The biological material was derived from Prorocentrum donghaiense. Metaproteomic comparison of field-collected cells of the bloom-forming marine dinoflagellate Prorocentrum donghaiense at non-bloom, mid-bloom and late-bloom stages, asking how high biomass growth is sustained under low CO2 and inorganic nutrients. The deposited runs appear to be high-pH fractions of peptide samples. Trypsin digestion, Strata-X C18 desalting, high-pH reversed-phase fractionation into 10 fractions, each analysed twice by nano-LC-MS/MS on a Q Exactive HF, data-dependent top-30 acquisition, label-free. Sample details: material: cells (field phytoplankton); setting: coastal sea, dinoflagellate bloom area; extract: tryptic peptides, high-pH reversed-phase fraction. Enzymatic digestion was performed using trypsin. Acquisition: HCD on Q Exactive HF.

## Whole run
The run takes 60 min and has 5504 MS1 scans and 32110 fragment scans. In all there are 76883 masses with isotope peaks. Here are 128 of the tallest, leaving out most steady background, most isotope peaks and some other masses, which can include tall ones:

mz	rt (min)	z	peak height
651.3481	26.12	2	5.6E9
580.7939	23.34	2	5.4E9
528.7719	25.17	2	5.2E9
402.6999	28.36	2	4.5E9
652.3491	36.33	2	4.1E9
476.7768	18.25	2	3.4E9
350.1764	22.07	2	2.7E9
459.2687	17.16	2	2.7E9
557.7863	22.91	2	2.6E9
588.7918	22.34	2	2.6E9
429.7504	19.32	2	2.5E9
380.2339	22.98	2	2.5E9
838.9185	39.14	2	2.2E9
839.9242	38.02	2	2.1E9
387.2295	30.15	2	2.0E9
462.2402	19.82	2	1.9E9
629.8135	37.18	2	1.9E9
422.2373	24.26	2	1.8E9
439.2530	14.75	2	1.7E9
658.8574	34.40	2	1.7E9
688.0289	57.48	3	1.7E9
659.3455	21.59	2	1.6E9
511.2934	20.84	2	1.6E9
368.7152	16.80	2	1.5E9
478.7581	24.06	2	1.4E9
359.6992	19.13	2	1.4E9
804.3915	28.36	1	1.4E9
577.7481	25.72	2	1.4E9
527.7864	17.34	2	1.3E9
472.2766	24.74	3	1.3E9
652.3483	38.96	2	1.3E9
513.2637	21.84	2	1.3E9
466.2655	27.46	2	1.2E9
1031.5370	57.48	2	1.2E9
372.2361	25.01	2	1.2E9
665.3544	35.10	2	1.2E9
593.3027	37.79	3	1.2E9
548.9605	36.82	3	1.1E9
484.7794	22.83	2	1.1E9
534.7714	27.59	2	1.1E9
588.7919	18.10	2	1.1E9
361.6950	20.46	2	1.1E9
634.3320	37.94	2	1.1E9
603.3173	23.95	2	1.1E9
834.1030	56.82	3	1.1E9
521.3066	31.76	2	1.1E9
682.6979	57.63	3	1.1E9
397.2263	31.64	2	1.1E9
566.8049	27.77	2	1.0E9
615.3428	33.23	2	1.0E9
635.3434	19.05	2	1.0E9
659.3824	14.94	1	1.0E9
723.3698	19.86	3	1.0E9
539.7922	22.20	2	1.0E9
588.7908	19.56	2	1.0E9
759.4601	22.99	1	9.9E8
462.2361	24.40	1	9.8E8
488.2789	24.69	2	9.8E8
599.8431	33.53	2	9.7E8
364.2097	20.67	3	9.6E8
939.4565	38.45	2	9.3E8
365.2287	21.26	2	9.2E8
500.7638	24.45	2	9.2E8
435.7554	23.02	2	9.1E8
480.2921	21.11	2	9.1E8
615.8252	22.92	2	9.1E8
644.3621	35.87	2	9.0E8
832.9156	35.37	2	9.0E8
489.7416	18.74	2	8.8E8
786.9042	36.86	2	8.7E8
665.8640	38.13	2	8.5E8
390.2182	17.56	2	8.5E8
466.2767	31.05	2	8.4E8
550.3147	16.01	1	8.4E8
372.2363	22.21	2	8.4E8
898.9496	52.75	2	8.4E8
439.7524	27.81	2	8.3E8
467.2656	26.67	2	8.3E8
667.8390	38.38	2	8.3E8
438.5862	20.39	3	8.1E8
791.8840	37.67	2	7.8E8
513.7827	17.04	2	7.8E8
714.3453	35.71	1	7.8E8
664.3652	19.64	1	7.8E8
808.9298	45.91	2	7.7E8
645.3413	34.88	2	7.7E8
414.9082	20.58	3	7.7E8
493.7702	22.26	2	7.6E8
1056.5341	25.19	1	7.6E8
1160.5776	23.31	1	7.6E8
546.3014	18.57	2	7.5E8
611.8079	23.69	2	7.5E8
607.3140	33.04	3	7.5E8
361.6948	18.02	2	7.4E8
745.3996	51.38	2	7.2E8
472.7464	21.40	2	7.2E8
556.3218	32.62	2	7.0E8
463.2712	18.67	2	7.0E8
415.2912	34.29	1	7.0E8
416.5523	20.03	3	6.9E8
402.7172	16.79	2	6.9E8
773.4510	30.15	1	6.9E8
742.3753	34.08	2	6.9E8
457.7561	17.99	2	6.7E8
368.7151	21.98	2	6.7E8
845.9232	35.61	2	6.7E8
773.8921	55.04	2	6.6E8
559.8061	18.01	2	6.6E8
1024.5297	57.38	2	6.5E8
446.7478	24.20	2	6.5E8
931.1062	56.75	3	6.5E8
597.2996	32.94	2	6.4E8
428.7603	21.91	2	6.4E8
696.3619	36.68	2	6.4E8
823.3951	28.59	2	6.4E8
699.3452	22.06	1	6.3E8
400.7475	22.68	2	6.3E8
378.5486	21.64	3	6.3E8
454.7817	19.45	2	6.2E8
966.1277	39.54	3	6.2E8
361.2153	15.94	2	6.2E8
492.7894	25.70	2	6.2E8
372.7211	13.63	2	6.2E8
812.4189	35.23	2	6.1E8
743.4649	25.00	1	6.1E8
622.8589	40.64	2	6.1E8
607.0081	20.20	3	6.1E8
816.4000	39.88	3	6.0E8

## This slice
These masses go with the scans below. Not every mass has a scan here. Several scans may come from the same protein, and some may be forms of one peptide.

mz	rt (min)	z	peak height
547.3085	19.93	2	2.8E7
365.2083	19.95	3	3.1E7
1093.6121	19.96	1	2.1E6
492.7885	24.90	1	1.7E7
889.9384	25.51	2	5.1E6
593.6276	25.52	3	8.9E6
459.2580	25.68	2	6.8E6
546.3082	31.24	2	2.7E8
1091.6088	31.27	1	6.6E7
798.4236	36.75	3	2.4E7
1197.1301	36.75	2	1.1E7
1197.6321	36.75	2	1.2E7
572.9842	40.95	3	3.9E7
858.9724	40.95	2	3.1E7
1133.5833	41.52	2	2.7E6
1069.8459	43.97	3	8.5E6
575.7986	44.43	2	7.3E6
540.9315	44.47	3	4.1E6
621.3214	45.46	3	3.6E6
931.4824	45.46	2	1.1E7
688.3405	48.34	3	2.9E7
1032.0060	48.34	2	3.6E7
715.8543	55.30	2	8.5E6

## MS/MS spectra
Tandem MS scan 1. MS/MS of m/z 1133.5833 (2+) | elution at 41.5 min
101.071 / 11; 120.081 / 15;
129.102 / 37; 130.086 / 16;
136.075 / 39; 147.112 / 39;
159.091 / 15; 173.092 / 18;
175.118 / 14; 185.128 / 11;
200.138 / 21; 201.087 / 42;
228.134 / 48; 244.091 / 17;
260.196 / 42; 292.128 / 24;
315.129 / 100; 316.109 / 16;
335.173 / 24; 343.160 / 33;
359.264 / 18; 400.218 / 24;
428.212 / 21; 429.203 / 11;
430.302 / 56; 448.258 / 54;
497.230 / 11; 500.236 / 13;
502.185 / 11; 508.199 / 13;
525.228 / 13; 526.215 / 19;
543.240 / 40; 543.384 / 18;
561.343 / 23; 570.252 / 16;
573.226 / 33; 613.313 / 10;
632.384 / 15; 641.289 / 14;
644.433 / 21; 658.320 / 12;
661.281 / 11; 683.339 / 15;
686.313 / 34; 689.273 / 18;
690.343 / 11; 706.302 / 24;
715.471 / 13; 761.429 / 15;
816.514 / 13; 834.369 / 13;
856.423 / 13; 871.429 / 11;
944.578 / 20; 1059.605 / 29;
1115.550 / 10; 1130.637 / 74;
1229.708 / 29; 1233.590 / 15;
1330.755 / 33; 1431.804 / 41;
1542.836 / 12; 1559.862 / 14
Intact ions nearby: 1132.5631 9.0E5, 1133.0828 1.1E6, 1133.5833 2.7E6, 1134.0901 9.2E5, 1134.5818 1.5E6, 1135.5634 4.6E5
Explained peaks:
| m/z | ion |
|---|---|
| 147.11 | y1 |
| 260.20 | y2 |
| 359.26 | y3 |
| 430.30 | y4 |
| 543.38 | y5 |
| 644.43 | y6 |
| 715.47 | y7 |
| 816.51 | y8 |
| 944.58 | y9 |
| 1059.61 | y10 |
| 1130.64 | y11 |
| 1229.71 | y12 |
| 1330.76 | y13 |
| 1431.80 | y14 |
| 1559.86 | y15 |
| 201.09 | b2 |
| 315.13 | b3 |
| 428.21 | b4 |
| 543.24 | b5 |
| 706.30 | b6 |
| 834.37 | b7 |
| 129.10 | y1-H2O |
| 130.09 | y1-NH3 |
| 1542.84 | y15-NH3 |
| 525.23 | b5-H2O |
| 526.22 | b5-NH3 |
| 689.27 | b6-NH3 |
| 173.09 | a2 |
| 400.22 | a4 |
| 185.13 | int(IA) |
| 200.14 | int(NL-CO) |
| 228.13 | int(NL) |
| 244.09 | int(EN) |
| 292.13 | int(YQ) |
| 343.16 | int(NLD) |
| 508.20 | int(DYQT) |
| 101.07 | imm Q |
| 136.08 | imm Y |
Peptide call: AENLDYQTTVADQTATIAVLK via the M+1 peak
Probability correct: 0.99

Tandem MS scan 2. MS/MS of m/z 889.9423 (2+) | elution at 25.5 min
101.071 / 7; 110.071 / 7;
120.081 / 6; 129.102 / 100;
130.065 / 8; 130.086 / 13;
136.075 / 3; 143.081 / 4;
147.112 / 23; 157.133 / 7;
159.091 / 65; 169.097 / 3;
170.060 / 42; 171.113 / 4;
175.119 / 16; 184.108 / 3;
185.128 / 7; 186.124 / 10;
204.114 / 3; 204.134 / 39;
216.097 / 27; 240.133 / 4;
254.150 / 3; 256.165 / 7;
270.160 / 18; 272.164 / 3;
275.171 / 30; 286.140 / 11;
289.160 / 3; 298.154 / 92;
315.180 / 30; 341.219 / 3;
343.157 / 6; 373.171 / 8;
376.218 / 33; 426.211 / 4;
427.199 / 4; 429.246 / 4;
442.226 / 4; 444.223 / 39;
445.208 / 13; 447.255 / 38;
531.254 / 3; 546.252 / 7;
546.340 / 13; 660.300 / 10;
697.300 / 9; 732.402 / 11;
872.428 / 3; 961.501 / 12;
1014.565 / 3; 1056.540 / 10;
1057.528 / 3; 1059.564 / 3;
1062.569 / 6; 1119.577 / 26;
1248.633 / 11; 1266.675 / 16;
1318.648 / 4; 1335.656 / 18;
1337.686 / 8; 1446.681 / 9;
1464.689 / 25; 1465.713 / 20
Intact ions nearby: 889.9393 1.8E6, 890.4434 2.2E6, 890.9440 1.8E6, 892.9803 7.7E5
Explained peaks:
| m/z | ion |
|---|---|
| 147.11 | y1 |
| 204.13 | y2 |
| 275.17 | y3 |
| 376.22 | y4 |
| 447.26 | y5 |
| 732.40 | y7 |
| 961.50 | y10 |
| 1119.58 | y12 |
| 1335.66 | y14 |
| 1464.69 | y15 |
| 315.18 | b2 |
| 444.22 | b3 |
| 531.25 | b4 |
| 660.30 | b5 |
| 445.21 | b8(2+) |
| 129.10 | y1-H2O |
| 130.09 | y1-NH3 |
| 186.12 | y2-H2O |
| 429.25 | y5-H2O |
| 1446.68 | y15-H2O |
| 298.15 | b2-NH3 |
| 426.21 | b3-H2O |
| 427.20 | b3-NH3 |
| 171.11 | int(VA) |
| 159.09 | imm W |
Peptide call: WKESEGTAGTWVATAGK
Probability correct: 0.99

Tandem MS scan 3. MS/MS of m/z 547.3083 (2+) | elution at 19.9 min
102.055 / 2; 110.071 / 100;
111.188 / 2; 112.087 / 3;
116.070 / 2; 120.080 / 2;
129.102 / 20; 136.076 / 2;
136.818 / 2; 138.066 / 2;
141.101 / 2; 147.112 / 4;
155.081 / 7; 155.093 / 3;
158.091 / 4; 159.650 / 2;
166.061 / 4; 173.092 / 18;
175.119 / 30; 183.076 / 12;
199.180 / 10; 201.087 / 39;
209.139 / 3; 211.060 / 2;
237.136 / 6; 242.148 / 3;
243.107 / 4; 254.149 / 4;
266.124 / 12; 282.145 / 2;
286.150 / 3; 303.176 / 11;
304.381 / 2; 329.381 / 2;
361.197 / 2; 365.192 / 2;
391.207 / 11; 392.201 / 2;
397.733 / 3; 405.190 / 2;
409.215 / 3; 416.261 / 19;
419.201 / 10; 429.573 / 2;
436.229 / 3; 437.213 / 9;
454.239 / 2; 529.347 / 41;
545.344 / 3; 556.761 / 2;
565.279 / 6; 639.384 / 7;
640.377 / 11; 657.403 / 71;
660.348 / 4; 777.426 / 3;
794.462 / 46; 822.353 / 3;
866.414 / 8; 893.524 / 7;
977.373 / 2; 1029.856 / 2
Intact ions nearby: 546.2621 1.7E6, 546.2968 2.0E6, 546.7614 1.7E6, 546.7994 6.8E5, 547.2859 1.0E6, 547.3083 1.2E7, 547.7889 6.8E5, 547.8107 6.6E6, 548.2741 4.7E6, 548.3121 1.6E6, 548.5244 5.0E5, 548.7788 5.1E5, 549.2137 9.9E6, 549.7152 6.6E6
Explained peaks:
| m/z | ion |
|---|---|
| 175.12 | y1 |
| 303.18 | y2 |
| 416.26 | y3 |
| 529.35 | y4 |
| 657.40 | y5 |
| 794.46 | y6 |
| 397.73 | y6(2+) |
| 893.52 | y7 |
| 201.09 | b2 |
| 437.21 | b4 |
| 565.28 | b5 |
| 158.09 | y1-NH3 |
| 286.15 | y2-NH3 |
| 640.38 | y5-NH3 |
| 777.43 | y6-NH3 |
| 183.08 | b2-H2O |
| 282.15 | b3-H2O |
| 419.20 | b4-H2O |
| 660.35 | b6-H2O |
| 102.06 | a1 |
| 173.09 | a2 |
| 409.22 | a4 |
| 209.14 | int(VH-CO) |
| 237.14 | int(VH) |
| 242.15 | int(QL) |
| 266.12 | int(HQ) |
| 365.19 | int(VHQ) |
| 436.23 | int(AVHQ) |
| 110.07 | imm H |
| 112.09 | imm R-NH3 |
Peptide call: EAVHQLLQR
Probability correct: 0.99

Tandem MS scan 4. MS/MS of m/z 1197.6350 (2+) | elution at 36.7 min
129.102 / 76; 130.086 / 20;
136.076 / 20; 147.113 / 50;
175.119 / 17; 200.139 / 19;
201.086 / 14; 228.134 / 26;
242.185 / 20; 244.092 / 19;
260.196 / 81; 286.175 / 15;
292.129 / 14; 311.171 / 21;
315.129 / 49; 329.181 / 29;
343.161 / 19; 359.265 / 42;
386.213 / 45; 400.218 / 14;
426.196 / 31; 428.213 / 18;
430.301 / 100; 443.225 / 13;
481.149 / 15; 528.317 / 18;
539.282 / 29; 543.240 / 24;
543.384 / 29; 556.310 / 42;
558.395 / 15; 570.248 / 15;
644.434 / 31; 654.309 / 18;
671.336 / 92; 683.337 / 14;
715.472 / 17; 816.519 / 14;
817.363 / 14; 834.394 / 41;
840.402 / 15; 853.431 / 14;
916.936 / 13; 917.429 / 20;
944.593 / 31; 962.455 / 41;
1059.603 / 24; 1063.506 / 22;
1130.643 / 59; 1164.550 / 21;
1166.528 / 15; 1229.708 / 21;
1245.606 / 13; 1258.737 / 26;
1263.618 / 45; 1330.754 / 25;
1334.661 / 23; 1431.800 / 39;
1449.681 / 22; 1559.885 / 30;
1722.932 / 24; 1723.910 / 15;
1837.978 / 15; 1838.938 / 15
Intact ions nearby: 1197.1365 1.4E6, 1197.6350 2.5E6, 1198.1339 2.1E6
Explained peaks:
| m/z | ion |
|---|---|
| 147.11 | y1 |
| 260.20 | y2 |
| 359.27 | y3 |
| 430.30 | y4 |
| 543.38 | y5 |
| 644.43 | y6 |
| 715.47 | y7 |
| 816.52 | y8 |
| 1059.60 | y10 |
| 1130.64 | y11 |
| 1229.71 | y12 |
| 1330.75 | y13 |
| 1431.80 | y14 |
| 1722.93 | y16 |
| 200.14 | b2 |
| 329.18 | b3 |
| 443.23 | b4 |
| 556.31 | b5 |
| 671.34 | b6 |
| 834.39 | b7 |
| 962.46 | b8 |
| 1063.51 | b9 |
| 1164.55 | b10 |
| 1263.62 | b11 |
| 1334.66 | b12 |
| 1449.68 | b13 |
| 129.10 | y1-H2O |
| 130.09 | y1-NH3 |
| 242.19 | y2-H2O |
| 311.17 | b3-H2O |
| 426.20 | b4-NH3 |
| 539.28 | b5-NH3 |
| 654.31 | b6-NH3 |
| 817.36 | b7-NH3 |
| 1245.61 | b11-H2O |
| 916.94 | b17-H2O(2+) |
| 917.43 | b17-NH3(2+) |
| 528.32 | a5 |
| 201.09 | int(AE) |
| 228.13 | int(NL) |
| 244.09 | int(EN) |
| 286.18 | int(ATI) |
| 292.13 | int(YQ) |
| 315.13 | int(AEN) |
| 343.16 | int(NLD) |
| 428.21 | int(AENL) |
| 136.08 | imm Y |
Peptide call: KAENLDYQTTVADQTATIAVLK via the M+1 peak
Probability correct: 0.99

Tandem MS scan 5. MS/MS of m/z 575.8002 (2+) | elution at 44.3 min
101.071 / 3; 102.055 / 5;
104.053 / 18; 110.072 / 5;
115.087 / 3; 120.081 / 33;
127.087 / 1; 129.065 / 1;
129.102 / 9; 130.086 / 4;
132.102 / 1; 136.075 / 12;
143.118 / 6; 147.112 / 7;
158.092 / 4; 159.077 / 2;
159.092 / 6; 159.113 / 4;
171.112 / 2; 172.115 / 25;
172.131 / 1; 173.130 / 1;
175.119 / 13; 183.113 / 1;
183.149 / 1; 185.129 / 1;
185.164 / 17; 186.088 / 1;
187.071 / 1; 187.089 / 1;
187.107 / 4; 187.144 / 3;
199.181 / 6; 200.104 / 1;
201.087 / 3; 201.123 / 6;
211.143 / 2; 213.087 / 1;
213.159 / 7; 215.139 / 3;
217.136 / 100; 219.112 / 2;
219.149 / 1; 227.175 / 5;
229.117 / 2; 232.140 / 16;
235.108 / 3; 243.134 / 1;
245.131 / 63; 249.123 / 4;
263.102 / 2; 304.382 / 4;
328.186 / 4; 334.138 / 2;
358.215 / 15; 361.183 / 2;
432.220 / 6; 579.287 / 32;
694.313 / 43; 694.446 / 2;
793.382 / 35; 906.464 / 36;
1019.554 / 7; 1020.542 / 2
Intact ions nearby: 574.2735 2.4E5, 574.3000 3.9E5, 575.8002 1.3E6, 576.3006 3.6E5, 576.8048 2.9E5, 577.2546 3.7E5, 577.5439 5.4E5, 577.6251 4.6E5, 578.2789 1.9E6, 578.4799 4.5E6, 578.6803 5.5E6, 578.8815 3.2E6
Explained peaks:
| m/z | ion |
|---|---|
| 175.12 | y1 |
| 232.14 | y2 |
| 361.18 | y3 |
| 432.22 | y4 |
| 579.29 | y5 |
| 694.31 | y6 |
| 793.38 | y7 |
| 906.46 | y8 |
| 1019.55 | y9 |
| 245.13 | b2 |
| 358.22 | b3 |
| 158.09 | y1-NH3 |
| 217.14 | a2 |
| 159.08 | int(EG-CO) |
| 185.16 | int(LV-CO) |
| 187.07 | int(EG) |
| 199.18 | int(LL-CO) |
| 201.09 | int(AE) |
| 213.16 | int(LV) |
| 219.11 | int(FA) |
| 227.18 | int(LL) |
| 235.11 | int(DF-CO) |
| 263.10 | int(DF) |
| 328.19 | int(LVD) |
| 334.14 | int(DFA) |
| 102.06 | imm E |
| 104.05 | imm M |
| 120.08 | imm F |
Peptide call: MLLVDFAEGR
Probability correct: 0.99

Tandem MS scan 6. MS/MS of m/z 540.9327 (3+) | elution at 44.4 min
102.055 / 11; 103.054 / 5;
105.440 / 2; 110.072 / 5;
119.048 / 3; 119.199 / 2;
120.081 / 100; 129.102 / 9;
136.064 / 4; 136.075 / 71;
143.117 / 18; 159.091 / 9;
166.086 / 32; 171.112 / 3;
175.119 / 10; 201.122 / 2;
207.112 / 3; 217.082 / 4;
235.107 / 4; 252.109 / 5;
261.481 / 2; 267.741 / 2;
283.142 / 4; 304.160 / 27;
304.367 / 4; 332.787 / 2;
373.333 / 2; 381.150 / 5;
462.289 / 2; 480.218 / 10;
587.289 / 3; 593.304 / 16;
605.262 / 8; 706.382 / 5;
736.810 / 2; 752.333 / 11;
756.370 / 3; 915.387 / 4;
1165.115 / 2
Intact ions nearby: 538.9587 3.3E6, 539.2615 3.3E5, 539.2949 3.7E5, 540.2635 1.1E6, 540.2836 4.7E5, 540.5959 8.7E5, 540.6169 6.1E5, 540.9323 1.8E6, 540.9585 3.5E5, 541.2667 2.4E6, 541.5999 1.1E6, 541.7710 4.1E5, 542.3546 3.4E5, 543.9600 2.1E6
Explained peaks: no ion series assigned
Peptide call: no reliable match

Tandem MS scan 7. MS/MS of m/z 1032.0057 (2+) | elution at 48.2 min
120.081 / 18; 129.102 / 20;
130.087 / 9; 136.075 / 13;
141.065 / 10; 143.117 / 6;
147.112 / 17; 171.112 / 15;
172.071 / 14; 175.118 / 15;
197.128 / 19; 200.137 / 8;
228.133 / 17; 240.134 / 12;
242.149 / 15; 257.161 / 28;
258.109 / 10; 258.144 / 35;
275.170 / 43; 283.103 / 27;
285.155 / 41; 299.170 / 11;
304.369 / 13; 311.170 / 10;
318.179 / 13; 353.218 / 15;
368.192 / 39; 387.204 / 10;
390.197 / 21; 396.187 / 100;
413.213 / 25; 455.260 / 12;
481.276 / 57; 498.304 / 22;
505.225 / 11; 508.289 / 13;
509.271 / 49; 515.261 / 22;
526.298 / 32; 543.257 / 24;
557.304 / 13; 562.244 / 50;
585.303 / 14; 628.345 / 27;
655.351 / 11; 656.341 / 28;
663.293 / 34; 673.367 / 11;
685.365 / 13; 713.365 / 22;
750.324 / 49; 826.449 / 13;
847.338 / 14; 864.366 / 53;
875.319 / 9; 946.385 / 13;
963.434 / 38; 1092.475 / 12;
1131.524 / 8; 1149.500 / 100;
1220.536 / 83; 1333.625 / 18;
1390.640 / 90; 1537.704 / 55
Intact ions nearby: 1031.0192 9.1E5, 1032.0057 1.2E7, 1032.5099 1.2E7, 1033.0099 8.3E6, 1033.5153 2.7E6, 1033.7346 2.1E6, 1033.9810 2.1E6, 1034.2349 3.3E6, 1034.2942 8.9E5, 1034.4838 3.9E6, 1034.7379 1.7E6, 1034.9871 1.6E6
Explained peaks:
| m/z | ion |
|---|---|
| 147.11 | y1 |
| 275.17 | y2 |
| 390.20 | y3 |
| 505.23 | y4 |
| 562.24 | y5 |
| 663.29 | y6 |
| 750.32 | y7 |
| 864.37 | y8 |
| 963.43 | y9 |
| 1092.48 | y10 |
| 1149.50 | y11 |
| 1220.54 | y12 |
| 1333.63 | y13 |
| 1390.64 | y14 |
| 1537.70 | y15 |
| 242.15 | b3 |
| 299.17 | b4 |
| 413.21 | b5 |
| 526.30 | b6 |
| 673.37 | b7 |
| 129.10 | y1-H2O |
| 130.09 | y1-NH3 |
| 257.16 | y2-H2O |
| 258.14 | y2-NH3 |
| 847.34 | y8-NH3 |
| 396.19 | b5-NH3 |
| 508.29 | b6-H2O |
| 509.27 | b6-NH3 |
| 655.35 | b7-H2O |
| 656.34 | b7-NH3 |
| 713.37 | b8-NH3 |
| 826.45 | b9-NH3 |
| 498.30 | a6 |
| 143.12 | int(GI-CO) |
| 171.11 | int(GI) |
| 172.07 | int(GN) |
| 200.14 | int(NL-CO) |
| 228.13 | int(NL) |
| 258.11 | int(AGE) |
| 285.16 | int(IGN) |
| 318.18 | int(LFG) |
| 120.08 | imm F |
Peptide call: AGIGNLFGLAGEVNSTGDDQK
Probability correct: 0.99

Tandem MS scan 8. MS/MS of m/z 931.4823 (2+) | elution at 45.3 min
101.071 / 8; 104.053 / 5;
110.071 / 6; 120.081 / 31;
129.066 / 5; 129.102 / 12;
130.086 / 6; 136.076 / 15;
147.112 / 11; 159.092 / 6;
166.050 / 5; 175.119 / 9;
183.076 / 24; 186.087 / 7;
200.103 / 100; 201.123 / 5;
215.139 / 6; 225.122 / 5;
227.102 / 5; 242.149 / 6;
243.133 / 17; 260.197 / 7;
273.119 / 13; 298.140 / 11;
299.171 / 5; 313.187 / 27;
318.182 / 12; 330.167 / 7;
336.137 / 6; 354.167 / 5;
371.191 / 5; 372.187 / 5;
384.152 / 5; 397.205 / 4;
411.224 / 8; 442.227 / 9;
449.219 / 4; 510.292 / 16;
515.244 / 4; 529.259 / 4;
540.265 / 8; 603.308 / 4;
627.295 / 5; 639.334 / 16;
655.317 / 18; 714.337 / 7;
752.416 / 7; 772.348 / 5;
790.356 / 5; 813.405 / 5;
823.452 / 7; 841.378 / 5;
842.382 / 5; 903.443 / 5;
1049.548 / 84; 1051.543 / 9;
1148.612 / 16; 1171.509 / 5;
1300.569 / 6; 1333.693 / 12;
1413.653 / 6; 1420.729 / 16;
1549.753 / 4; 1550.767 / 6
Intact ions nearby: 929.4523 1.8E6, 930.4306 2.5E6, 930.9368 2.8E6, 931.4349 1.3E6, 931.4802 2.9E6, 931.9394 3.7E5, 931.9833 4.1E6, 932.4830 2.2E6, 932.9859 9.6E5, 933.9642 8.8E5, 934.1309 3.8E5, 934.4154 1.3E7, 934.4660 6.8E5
Explained peaks:
| m/z | ion |
|---|---|
| 147.11 | y1 |
| 260.20 | y2 |
| 510.29 | y4 |
| 639.33 | y5 |
| 752.42 | y6 |
| 823.45 | y7 |
| 1049.55 | y9 |
| 1148.61 | y10 |
| 1333.69 | y12 |
| 1420.73 | y13 |
| 1549.75 | y14 |
| 200.10 | b2 |
| 313.19 | b3 |
| 442.23 | b4 |
| 529.26 | b5 |
| 714.34 | b7 |
| 813.41 | b8 |
| 129.10 | y1-H2O |
| 130.09 | y1-NH3 |
| 183.08 | b2-NH3 |
| 186.09 | int(GQ) |
| 215.14 | int(LE-CO) |
| 225.12 | int(LE-H2O) |
| 227.10 | int(PE) |
| 242.15 | int(QL) |
| 243.13 | int(LE) |
| 273.12 | int(SGQ) |
| 298.14 | int(PEA) |
| 330.17 | int(LES) |
| 371.19 | int(QLE) |
| 372.19 | int(SGQV) |
| 397.21 | int(VPEA) |
| 411.22 | int(PEAI) |
| 540.27 | int(PEAIE) |
| 627.30 | int(PEAIES) |
| 101.07 | imm Q |
| 136.08 | imm Y |
| 1550.77 | y14 M+1 |
Peptide call: AQLESGQVPEAIESYLK
Probability correct: 0.99

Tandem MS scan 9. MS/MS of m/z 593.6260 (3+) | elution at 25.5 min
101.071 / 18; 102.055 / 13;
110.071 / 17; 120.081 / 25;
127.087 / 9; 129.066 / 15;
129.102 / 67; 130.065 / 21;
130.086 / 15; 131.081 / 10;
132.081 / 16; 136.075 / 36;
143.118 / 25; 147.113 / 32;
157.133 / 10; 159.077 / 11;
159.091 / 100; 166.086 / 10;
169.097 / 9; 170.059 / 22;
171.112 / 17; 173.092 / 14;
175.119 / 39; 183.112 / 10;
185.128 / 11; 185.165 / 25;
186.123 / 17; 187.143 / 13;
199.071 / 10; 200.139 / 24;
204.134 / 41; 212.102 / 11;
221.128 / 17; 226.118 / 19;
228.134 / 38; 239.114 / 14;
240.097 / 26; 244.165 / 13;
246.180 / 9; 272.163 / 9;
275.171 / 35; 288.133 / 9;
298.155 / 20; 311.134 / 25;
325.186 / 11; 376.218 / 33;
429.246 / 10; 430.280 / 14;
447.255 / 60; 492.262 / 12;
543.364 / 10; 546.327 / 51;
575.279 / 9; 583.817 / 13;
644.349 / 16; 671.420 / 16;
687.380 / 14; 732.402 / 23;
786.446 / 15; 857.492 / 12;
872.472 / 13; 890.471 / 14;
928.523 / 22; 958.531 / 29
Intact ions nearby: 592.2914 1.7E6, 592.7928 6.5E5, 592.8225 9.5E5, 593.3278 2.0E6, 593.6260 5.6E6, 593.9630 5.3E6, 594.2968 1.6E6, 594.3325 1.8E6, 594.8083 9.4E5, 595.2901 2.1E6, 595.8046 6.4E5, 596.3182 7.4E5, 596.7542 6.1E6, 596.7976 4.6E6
The same neutral mass as scan 2, at another charge and at about the same time. Recurring here: scan 2's y1, y2, y3, y4, y5 and y7.
Explained peaks:
| m/z | ion |
|---|---|
| 147.11 | y1 |
| 204.13 | y2 |
| 275.17 | y3 |
| 376.22 | y4 |
| 447.26 | y5 |
| 546.33 | y6 |
| 732.40 | y7 |
| 890.47 | y9 |
| 129.10 | y1-H2O |
| 130.09 | y1-NH3 |
| 186.12 | y2-H2O |
| 429.25 | y5-H2O |
| 298.16 | b2-NH3 |
| 102.06 | imm E |
| 159.09 | imm W |
Peptide call: WKESEGTAGTWVATAGK
Probability correct: 0.99

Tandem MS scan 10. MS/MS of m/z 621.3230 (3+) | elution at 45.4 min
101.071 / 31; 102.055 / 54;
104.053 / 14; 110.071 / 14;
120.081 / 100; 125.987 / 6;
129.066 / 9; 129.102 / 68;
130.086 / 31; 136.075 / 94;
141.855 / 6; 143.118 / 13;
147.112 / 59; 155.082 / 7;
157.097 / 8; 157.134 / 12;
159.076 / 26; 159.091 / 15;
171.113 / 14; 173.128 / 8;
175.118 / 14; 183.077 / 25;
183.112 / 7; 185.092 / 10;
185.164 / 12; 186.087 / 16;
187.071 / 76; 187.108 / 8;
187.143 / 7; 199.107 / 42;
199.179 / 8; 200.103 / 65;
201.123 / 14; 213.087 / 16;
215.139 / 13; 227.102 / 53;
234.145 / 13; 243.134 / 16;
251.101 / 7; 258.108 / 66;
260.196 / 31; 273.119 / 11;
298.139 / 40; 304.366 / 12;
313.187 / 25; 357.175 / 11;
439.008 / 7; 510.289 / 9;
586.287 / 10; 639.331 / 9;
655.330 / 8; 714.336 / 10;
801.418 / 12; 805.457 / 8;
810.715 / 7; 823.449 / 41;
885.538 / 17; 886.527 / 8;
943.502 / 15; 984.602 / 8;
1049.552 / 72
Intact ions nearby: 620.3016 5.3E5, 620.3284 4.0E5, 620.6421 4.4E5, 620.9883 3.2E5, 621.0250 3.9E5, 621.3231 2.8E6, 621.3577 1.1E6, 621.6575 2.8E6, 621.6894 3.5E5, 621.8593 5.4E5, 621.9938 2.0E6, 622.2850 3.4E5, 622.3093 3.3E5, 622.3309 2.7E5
The same neutral mass as scan 8, at another charge and at about the same time. Shared peaks include scan 8's b3, b7, y1, y2, y4, y5, y7 and y9.
Explained peaks:
| m/z | ion |
|---|---|
| 147.11 | y1 |
| 260.20 | y2 |
| 510.29 | y4 |
| 639.33 | y5 |
| 823.45 | y7 |
| 1049.55 | y9 |
| 200.10 | b2 |
| 313.19 | b3 |
| 586.29 | b6 |
| 714.34 | b7 |
| 129.10 | y1-H2O |
| 130.09 | y1-NH3 |
| 805.46 | y7-H2O |
| 183.08 | b2-NH3 |
| 273.12 | int(SGQ) |
| 298.14 | int(PEA) |
| 101.07 | imm Q |
| 102.06 | imm E |
| 136.08 | imm Y |
Peptide call: AQLESGQVPEAIESYLK
Probability correct: 0.99

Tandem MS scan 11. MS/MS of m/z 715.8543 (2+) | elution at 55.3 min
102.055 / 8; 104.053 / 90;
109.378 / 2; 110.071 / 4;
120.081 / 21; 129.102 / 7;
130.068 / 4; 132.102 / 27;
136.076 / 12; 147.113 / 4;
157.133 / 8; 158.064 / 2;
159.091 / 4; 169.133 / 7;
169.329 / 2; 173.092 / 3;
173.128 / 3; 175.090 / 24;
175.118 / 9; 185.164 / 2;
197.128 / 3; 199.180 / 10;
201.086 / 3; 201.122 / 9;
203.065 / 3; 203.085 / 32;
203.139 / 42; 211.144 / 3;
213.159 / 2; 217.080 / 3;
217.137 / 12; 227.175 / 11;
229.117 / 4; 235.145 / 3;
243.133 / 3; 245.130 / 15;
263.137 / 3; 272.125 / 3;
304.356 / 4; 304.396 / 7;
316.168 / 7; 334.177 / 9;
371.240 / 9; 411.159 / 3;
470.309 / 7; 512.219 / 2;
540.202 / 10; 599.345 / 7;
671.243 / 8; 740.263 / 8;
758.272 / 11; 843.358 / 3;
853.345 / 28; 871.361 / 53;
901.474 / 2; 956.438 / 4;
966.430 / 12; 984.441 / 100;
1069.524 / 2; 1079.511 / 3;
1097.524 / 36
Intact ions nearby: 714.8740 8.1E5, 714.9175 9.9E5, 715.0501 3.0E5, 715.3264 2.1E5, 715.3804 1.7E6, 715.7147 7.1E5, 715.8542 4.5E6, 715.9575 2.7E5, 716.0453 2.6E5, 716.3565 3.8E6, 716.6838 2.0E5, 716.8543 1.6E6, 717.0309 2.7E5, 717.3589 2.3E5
Explained peaks:
| m/z | ion |
|---|---|
| 132.10 | y1 |
| 203.14 | y2 |
| 334.18 | y3 |
| 411.16 | b4 |
| 540.20 | b5 |
| 671.24 | b6 |
| 758.27 | b7 |
| 871.36 | b8 |
| 984.44 | b9 |
| 1097.52 | b10 |
| 316.17 | y3-H2O |
| 740.26 | b7-H2O |
| 853.35 | b8-H2O |
| 966.43 | b9-H2O |
| 1079.51 | b10-H2O |
| 843.36 | a8 |
| 1069.52 | a10 |
| 173.13 | int(SL-CO) |
| 175.09 | int(MA-CO) |
| 199.18 | int(LL-CO) |
| 201.12 | int(SL) |
| 203.09 | int(MA) |
| 217.14 | int(LM-CO) |
| 227.18 | int(LL) |
| 245.13 | int(LM) |
| 102.06 | imm E |
| 104.05 | imm M |
| 110.07 | imm H |
Peptide call: TGDHEMSLLLMAL
Probability correct: 0.99

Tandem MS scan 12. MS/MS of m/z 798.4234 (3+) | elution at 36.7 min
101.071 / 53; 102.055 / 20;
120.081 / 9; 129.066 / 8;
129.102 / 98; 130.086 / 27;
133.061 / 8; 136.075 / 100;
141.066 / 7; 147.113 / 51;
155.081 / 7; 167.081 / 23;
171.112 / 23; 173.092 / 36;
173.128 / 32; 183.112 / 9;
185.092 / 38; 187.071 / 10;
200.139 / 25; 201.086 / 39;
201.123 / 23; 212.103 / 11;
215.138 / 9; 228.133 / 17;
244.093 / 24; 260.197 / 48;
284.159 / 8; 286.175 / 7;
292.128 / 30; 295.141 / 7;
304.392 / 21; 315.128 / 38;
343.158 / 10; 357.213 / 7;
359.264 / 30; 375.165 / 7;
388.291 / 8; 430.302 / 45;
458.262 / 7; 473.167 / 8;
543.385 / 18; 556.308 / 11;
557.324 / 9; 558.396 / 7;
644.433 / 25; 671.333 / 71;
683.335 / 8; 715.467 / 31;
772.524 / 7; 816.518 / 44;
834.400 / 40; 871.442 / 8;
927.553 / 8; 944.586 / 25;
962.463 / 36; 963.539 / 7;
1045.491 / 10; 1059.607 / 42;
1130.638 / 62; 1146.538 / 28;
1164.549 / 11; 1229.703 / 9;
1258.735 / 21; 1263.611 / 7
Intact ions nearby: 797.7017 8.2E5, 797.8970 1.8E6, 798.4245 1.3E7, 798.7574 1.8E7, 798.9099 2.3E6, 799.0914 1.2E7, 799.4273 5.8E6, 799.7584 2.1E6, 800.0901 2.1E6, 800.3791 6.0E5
Explained peaks:
| m/z | ion |
|---|---|
| 147.11 | y1 |
| 260.20 | y2 |
| 359.26 | y3 |
| 430.30 | y4 |
| 543.39 | y5 |
| 644.43 | y6 |
| 715.47 | y7 |
| 816.52 | y8 |
| 944.59 | y9 |
| 1059.61 | y10 |
| 1130.64 | y11 |
| 1229.70 | y12 |
| 200.14 | b2 |
| 556.31 | b5 |
| 671.33 | b6 |
| 834.40 | b7 |
| 962.46 | b8 |
| 1164.55 | b10 |
| 1263.61 | b11 |
| 129.10 | y1-H2O |
| 130.09 | y1-NH3 |
| 927.55 | y9-NH3 |
| 183.11 | b2-NH3 |
| 1045.49 | b9-H2O |
| 1146.54 | b10-H2O |
| 155.08 | int(TA-H2O) |
| 171.11 | int(VA) |
| 173.09 | int(TA) |
| 173.13 | int(TV-CO) |
| 187.07 | int(AD) |
| 201.09 | int(AE) |
| 201.12 | int(TV) |
| 215.14 | int(TI) |
| 228.13 | int(NL) |
| 244.09 | int(EN) |
| 286.18 | int(ATI) |
| 292.13 | int(YQ) |
| 315.13 | int(AEN) |
| 343.16 | int(NLD) |
| 357.21 | int(ATIA) |
| 101.07 | imm Q |
| 102.06 | imm E |
| 136.08 | imm Y |
Peptide call: KAENLDYQTTVADQTATIAVLK
Probability correct: 0.99

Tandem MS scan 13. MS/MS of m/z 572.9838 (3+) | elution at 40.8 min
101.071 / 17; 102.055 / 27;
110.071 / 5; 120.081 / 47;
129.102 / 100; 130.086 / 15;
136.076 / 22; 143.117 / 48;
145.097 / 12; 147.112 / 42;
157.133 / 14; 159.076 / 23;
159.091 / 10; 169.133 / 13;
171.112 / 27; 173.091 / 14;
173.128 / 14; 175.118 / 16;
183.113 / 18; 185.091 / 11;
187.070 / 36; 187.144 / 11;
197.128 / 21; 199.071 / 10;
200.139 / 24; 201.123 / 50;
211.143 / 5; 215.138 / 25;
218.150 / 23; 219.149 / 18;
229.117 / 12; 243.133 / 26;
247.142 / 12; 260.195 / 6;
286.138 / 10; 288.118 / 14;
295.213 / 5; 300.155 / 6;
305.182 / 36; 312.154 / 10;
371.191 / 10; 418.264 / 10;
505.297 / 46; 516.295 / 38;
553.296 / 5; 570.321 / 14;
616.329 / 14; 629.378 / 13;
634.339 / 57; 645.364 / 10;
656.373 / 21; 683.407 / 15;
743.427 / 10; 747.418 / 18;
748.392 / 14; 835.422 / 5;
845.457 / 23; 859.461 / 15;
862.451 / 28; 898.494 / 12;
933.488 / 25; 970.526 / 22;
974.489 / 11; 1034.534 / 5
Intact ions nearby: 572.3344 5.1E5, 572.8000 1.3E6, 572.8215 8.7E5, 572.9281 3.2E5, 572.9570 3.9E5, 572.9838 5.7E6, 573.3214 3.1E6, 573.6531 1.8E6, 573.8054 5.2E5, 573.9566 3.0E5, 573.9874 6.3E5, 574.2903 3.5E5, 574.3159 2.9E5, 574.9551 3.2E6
Explained peaks:
| m/z | ion |
|---|---|
| 147.11 | y1 |
| 218.15 | y2 |
| 305.18 | y3 |
| 418.26 | y4 |
| 505.30 | y5 |
| 634.34 | y6 |
| 747.42 | y7 |
| 862.45 | y8 |
| 933.49 | y9 |
| 1034.53 | y10 |
| 200.14 | b2 |
| 570.32 | b5 |
| 683.41 | b6 |
| 970.53 | b9 |
| 129.10 | y1-H2O |
| 130.09 | y1-NH3 |
| 201.12 | y2-NH3 |
| 616.33 | y6-H2O |
| 183.11 | b2-NH3 |
| 295.21 | b3-H2O |
| 553.30 | b5-NH3 |
| 288.12 | int(TAD) |
| 300.16 | int(ADI) |
| 371.19 | int(IEQ) |
| 101.07 | imm Q |
| 102.06 | imm E |
Peptide call: AKIEQLTADIESLSAK
Probability correct: 0.99

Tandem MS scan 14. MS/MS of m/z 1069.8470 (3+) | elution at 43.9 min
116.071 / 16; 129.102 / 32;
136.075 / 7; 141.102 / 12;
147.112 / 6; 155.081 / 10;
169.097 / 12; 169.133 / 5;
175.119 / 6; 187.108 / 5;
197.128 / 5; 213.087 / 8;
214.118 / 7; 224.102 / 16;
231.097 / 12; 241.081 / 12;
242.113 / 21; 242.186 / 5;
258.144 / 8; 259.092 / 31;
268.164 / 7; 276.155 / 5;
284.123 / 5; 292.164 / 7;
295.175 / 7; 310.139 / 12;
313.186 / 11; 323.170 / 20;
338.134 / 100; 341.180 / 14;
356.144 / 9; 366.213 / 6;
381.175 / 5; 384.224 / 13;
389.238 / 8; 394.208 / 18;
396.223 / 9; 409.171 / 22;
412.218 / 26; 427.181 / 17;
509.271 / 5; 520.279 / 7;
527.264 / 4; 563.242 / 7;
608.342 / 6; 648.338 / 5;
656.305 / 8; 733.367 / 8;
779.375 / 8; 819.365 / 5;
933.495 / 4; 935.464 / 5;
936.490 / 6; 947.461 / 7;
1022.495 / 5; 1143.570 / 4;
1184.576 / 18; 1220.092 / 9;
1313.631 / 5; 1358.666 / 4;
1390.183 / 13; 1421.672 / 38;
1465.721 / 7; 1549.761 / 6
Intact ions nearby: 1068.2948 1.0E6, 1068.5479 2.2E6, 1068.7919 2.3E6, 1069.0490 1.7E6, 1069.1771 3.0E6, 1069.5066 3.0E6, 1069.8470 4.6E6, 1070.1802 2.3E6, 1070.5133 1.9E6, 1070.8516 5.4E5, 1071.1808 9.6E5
Explained peaks:
| m/z | ion |
|---|---|
| 147.11 | y1 |
| 276.16 | y2 |
| 389.24 | y3 |
| 520.28 | y4 |
| 648.34 | y5 |
| 779.38 | y6 |
| 1022.50 | y9 |
| 259.09 | b2 |
| 356.14 | b3 |
| 427.18 | b4 |
| 129.10 | y1-H2O |
| 258.14 | y2-H2O |
| 241.08 | b2-H2O |
| 338.13 | b3-H2O |
| 409.17 | b4-H2O |
| 563.24 | b6-H2O |
| 231.10 | a2 |
| 224.10 | int(PGS-H2O) |
| 242.11 | int(PGS) |
| 268.16 | int(VAP) |
| 323.17 | int(PAPG) |
| 341.18 | int(PGSV) |
| 396.22 | int(PVAQ) |
| 412.22 | int(PGSVA) |
| 509.27 | int(PAPGSV) |
| 527.26 | int(PVAQM) |
| 136.08 | imm Y |
Peptide call: ED(+14.02)PAPGSVAPVAQMTYKASE(+14.02)GASGVMQMLEK
Probability correct: 0.15
Alternative assignments: E(+14.02)DPAPGSVAPVAQMTYKASE(+14.02)GASGVMQMLEK (0.10); ED(+14.02)PAPGSVAPVAQMTYK(+14.02)ASEGASGVMQMLEK (0.10); E(+14.02)DPAPGSVAPVAQMTYK(+14.02)ASEGASGVMQMLEK (0.05)
Positional isomers that this scan does not fully resolve.

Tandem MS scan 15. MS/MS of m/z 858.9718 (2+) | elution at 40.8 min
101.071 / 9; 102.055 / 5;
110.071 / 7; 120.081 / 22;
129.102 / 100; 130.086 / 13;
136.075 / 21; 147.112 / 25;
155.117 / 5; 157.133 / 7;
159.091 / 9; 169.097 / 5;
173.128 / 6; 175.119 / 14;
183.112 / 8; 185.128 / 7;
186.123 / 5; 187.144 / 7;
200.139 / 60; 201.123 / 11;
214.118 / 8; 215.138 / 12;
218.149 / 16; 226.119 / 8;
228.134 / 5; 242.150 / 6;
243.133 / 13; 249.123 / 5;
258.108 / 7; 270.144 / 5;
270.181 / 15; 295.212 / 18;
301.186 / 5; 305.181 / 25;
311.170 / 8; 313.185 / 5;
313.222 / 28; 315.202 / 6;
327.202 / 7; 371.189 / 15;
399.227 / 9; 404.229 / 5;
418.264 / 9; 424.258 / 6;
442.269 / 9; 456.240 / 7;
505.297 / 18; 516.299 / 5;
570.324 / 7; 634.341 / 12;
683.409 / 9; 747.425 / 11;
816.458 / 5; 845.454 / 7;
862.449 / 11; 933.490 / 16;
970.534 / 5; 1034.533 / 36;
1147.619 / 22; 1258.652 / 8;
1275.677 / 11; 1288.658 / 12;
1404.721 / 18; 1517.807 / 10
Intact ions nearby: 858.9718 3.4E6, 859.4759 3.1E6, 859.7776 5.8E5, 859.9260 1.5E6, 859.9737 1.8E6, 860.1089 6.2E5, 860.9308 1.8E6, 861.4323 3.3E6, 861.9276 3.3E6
The same neutral mass as scan 13, at another charge and at about the same time. The peaks in common include that scan's y3, y4, y5, y6, y7, y8, y9 and y10.
Explained peaks:
| m/z | ion |
|---|---|
| 147.11 | y1 |
| 218.15 | y2 |
| 305.18 | y3 |
| 418.26 | y4 |
| 505.30 | y5 |
| 634.34 | y6 |
| 747.43 | y7 |
| 862.45 | y8 |
| 933.49 | y9 |
| 1034.53 | y10 |
| 1147.62 | y11 |
| 1275.68 | y12 |
| 1404.72 | y13 |
| 1517.81 | y14 |
| 200.14 | b2 |
| 313.22 | b3 |
| 442.27 | b4 |
| 570.32 | b5 |
| 683.41 | b6 |
| 129.10 | y1-H2O |
| 130.09 | y1-NH3 |
| 201.12 | y2-NH3 |
| 1258.65 | y12-NH3 |
| 183.11 | b2-NH3 |
| 295.21 | b3-H2O |
| 424.26 | b4-H2O |
| 187.14 | int(LT-CO) |
| 215.14 | int(LT) |
| 242.15 | int(QL) |
| 243.13 | int(IE) |
| 258.11 | int(EQ) |
| 371.19 | int(IEQ) |
| 101.07 | imm Q |
| 102.06 | imm E |
Peptide call: AKIEQLTADIESLSAK
Probability correct: 0.99

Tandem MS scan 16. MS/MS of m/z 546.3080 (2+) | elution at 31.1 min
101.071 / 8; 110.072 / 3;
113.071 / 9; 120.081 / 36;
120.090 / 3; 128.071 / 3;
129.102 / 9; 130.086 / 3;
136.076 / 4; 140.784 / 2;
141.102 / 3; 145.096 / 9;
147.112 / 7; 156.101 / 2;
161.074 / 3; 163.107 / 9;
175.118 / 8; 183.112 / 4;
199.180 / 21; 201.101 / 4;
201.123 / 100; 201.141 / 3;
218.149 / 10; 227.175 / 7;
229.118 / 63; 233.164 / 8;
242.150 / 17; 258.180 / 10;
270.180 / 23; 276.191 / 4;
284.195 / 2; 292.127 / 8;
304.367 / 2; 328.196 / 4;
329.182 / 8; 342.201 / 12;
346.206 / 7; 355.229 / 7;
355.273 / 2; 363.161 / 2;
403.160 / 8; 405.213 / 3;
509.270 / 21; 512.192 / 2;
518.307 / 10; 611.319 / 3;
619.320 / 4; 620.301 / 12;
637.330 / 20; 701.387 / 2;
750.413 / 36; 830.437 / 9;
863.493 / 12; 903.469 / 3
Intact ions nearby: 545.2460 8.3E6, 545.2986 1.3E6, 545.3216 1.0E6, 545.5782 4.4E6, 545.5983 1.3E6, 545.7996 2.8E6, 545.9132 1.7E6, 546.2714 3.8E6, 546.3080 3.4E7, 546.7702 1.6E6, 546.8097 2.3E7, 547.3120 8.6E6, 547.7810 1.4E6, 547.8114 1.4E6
Explained peaks:
| m/z | ion |
|---|---|
| 147.11 | y1 |
| 218.15 | y2 |
| 346.21 | y3 |
| 509.27 | y4 |
| 637.33 | y5 |
| 750.41 | y6 |
| 863.49 | y7 |
| 229.12 | b2 |
| 342.20 | b3 |
| 129.10 | y1-H2O |
| 130.09 | y1-NH3 |
| 328.20 | y3-H2O |
| 329.18 | y3-NH3 |
| 620.30 | y5-NH3 |
| 201.12 | a2 |
| 199.18 | int(LI-CO) |
| 227.18 | int(LI) |
| 242.15 | int(IQ) |
| 292.13 | int(QY) |
| 405.21 | int(IQY) |
| 101.07 | imm Q |
| 136.08 | imm Y |
Peptide call: DLIIQYQAK
Probability correct: 0.99

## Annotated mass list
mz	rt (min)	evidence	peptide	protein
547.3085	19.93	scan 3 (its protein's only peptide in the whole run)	EAVHQLLQR	NAD(P)-binding domain-containing protein (A0ABN9XQW8) (rests on one peptide)
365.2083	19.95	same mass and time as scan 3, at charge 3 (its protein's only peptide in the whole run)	EAVHQLLQR	NAD(P)-binding domain-containing protein (A0ABN9XQW8) (rests on one peptide)
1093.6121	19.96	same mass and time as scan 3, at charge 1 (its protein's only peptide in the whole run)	EAVHQLLQR	NAD(P)-binding domain-containing protein (A0ABN9XQW8) (rests on one peptide)
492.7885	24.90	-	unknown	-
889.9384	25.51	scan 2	WKESEGTAGTWVATAGK	Calreticulin (A0ABN9UHU1)
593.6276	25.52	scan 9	WKESEGTAGTWVATAGK	Calreticulin (A0ABN9UHU1)
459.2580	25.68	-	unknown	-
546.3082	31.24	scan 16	DLIIQYQAK	Calreticulin (A0ABN9UHU1)
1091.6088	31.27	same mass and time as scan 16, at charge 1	DLIIQYQAK	Calreticulin (A0ABN9UHU1)
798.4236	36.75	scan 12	KAENLDYQTTVADQTATIAVLK	Uncharacterized protein (A0ABN9T7N3)
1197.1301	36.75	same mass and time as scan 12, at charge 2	KAENLDYQTTVADQTATIAVLK	Uncharacterized protein (A0ABN9T7N3)
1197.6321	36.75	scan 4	KAENLDYQTTVADQTATIAVLK via the M+1 peak	Uncharacterized protein (A0ABN9T7N3)
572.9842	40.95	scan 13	AKIEQLTADIESLSAK	Uncharacterized protein (A0ABN9T7N3)
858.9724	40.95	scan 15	AKIEQLTADIESLSAK	Uncharacterized protein (A0ABN9T7N3)
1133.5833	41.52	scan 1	AENLDYQTTVADQTATIAVLK via the M+1 peak	Uncharacterized protein (A0ABN9T7N3)
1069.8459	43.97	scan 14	ED(+14.02)PAPGSVAPVAQMTYKASE(+14.02)GASGVMQMLEK (only a guess)	Uncharacterized protein (A0ABN9T7N3), if the peptide is right
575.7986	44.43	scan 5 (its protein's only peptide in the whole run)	MLLVDFAEGR	Glutamate synthase (NADPH) (A0ABN9PR40) (rests on one peptide)
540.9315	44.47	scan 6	unknown	-
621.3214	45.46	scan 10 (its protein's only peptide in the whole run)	AQLESGQVPEAIESYLK	Coatomer subunit epsilon (A0ABN9U2N1) (rests on one peptide)
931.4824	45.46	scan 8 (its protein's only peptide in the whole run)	AQLESGQVPEAIESYLK	Coatomer subunit epsilon (A0ABN9U2N1) (rests on one peptide)
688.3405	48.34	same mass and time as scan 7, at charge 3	AGIGNLFGLAGEVNSTGDDQK	Fructose-1,6-bisphosphatase, cytosolic (A0ABN9SPK8)
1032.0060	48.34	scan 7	AGIGNLFGLAGEVNSTGDDQK	Fructose-1,6-bisphosphatase, cytosolic (A0ABN9SPK8)
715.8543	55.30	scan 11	TGDHEMSLLLMAL	Fructose-1,6-bisphosphatase, cytosolic (A0ABN9SPK8)

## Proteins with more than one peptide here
- Scans 1, 4, 12, 13 and 15: 3 peptides of Uncharacterized protein (PCOR1329_LOCUS36210, A0ABN9T7N3, Prorocentrum cordatum). These scans cover residues 96-111 and 559-580 of its 750 residues. Scan 14 may belong here too.
- Scans 2, 9 and 16: 2 peptides of Calreticulin (PCOR1329_LOCUS48656, A0ABN9UHU1, Prorocentrum cordatum). These scans cover residues 37-53 and 88-96 of its 390 residues.
- Scans 7 and 11: 2 peptides of Fructose-1,6-bisphosphatase, cytosolic (PCOR1329_LOCUS31369, A0ABN9SPK8, Prorocentrum cordatum). These scans cover residues 36-48 and 62-82 of its 1209 residues.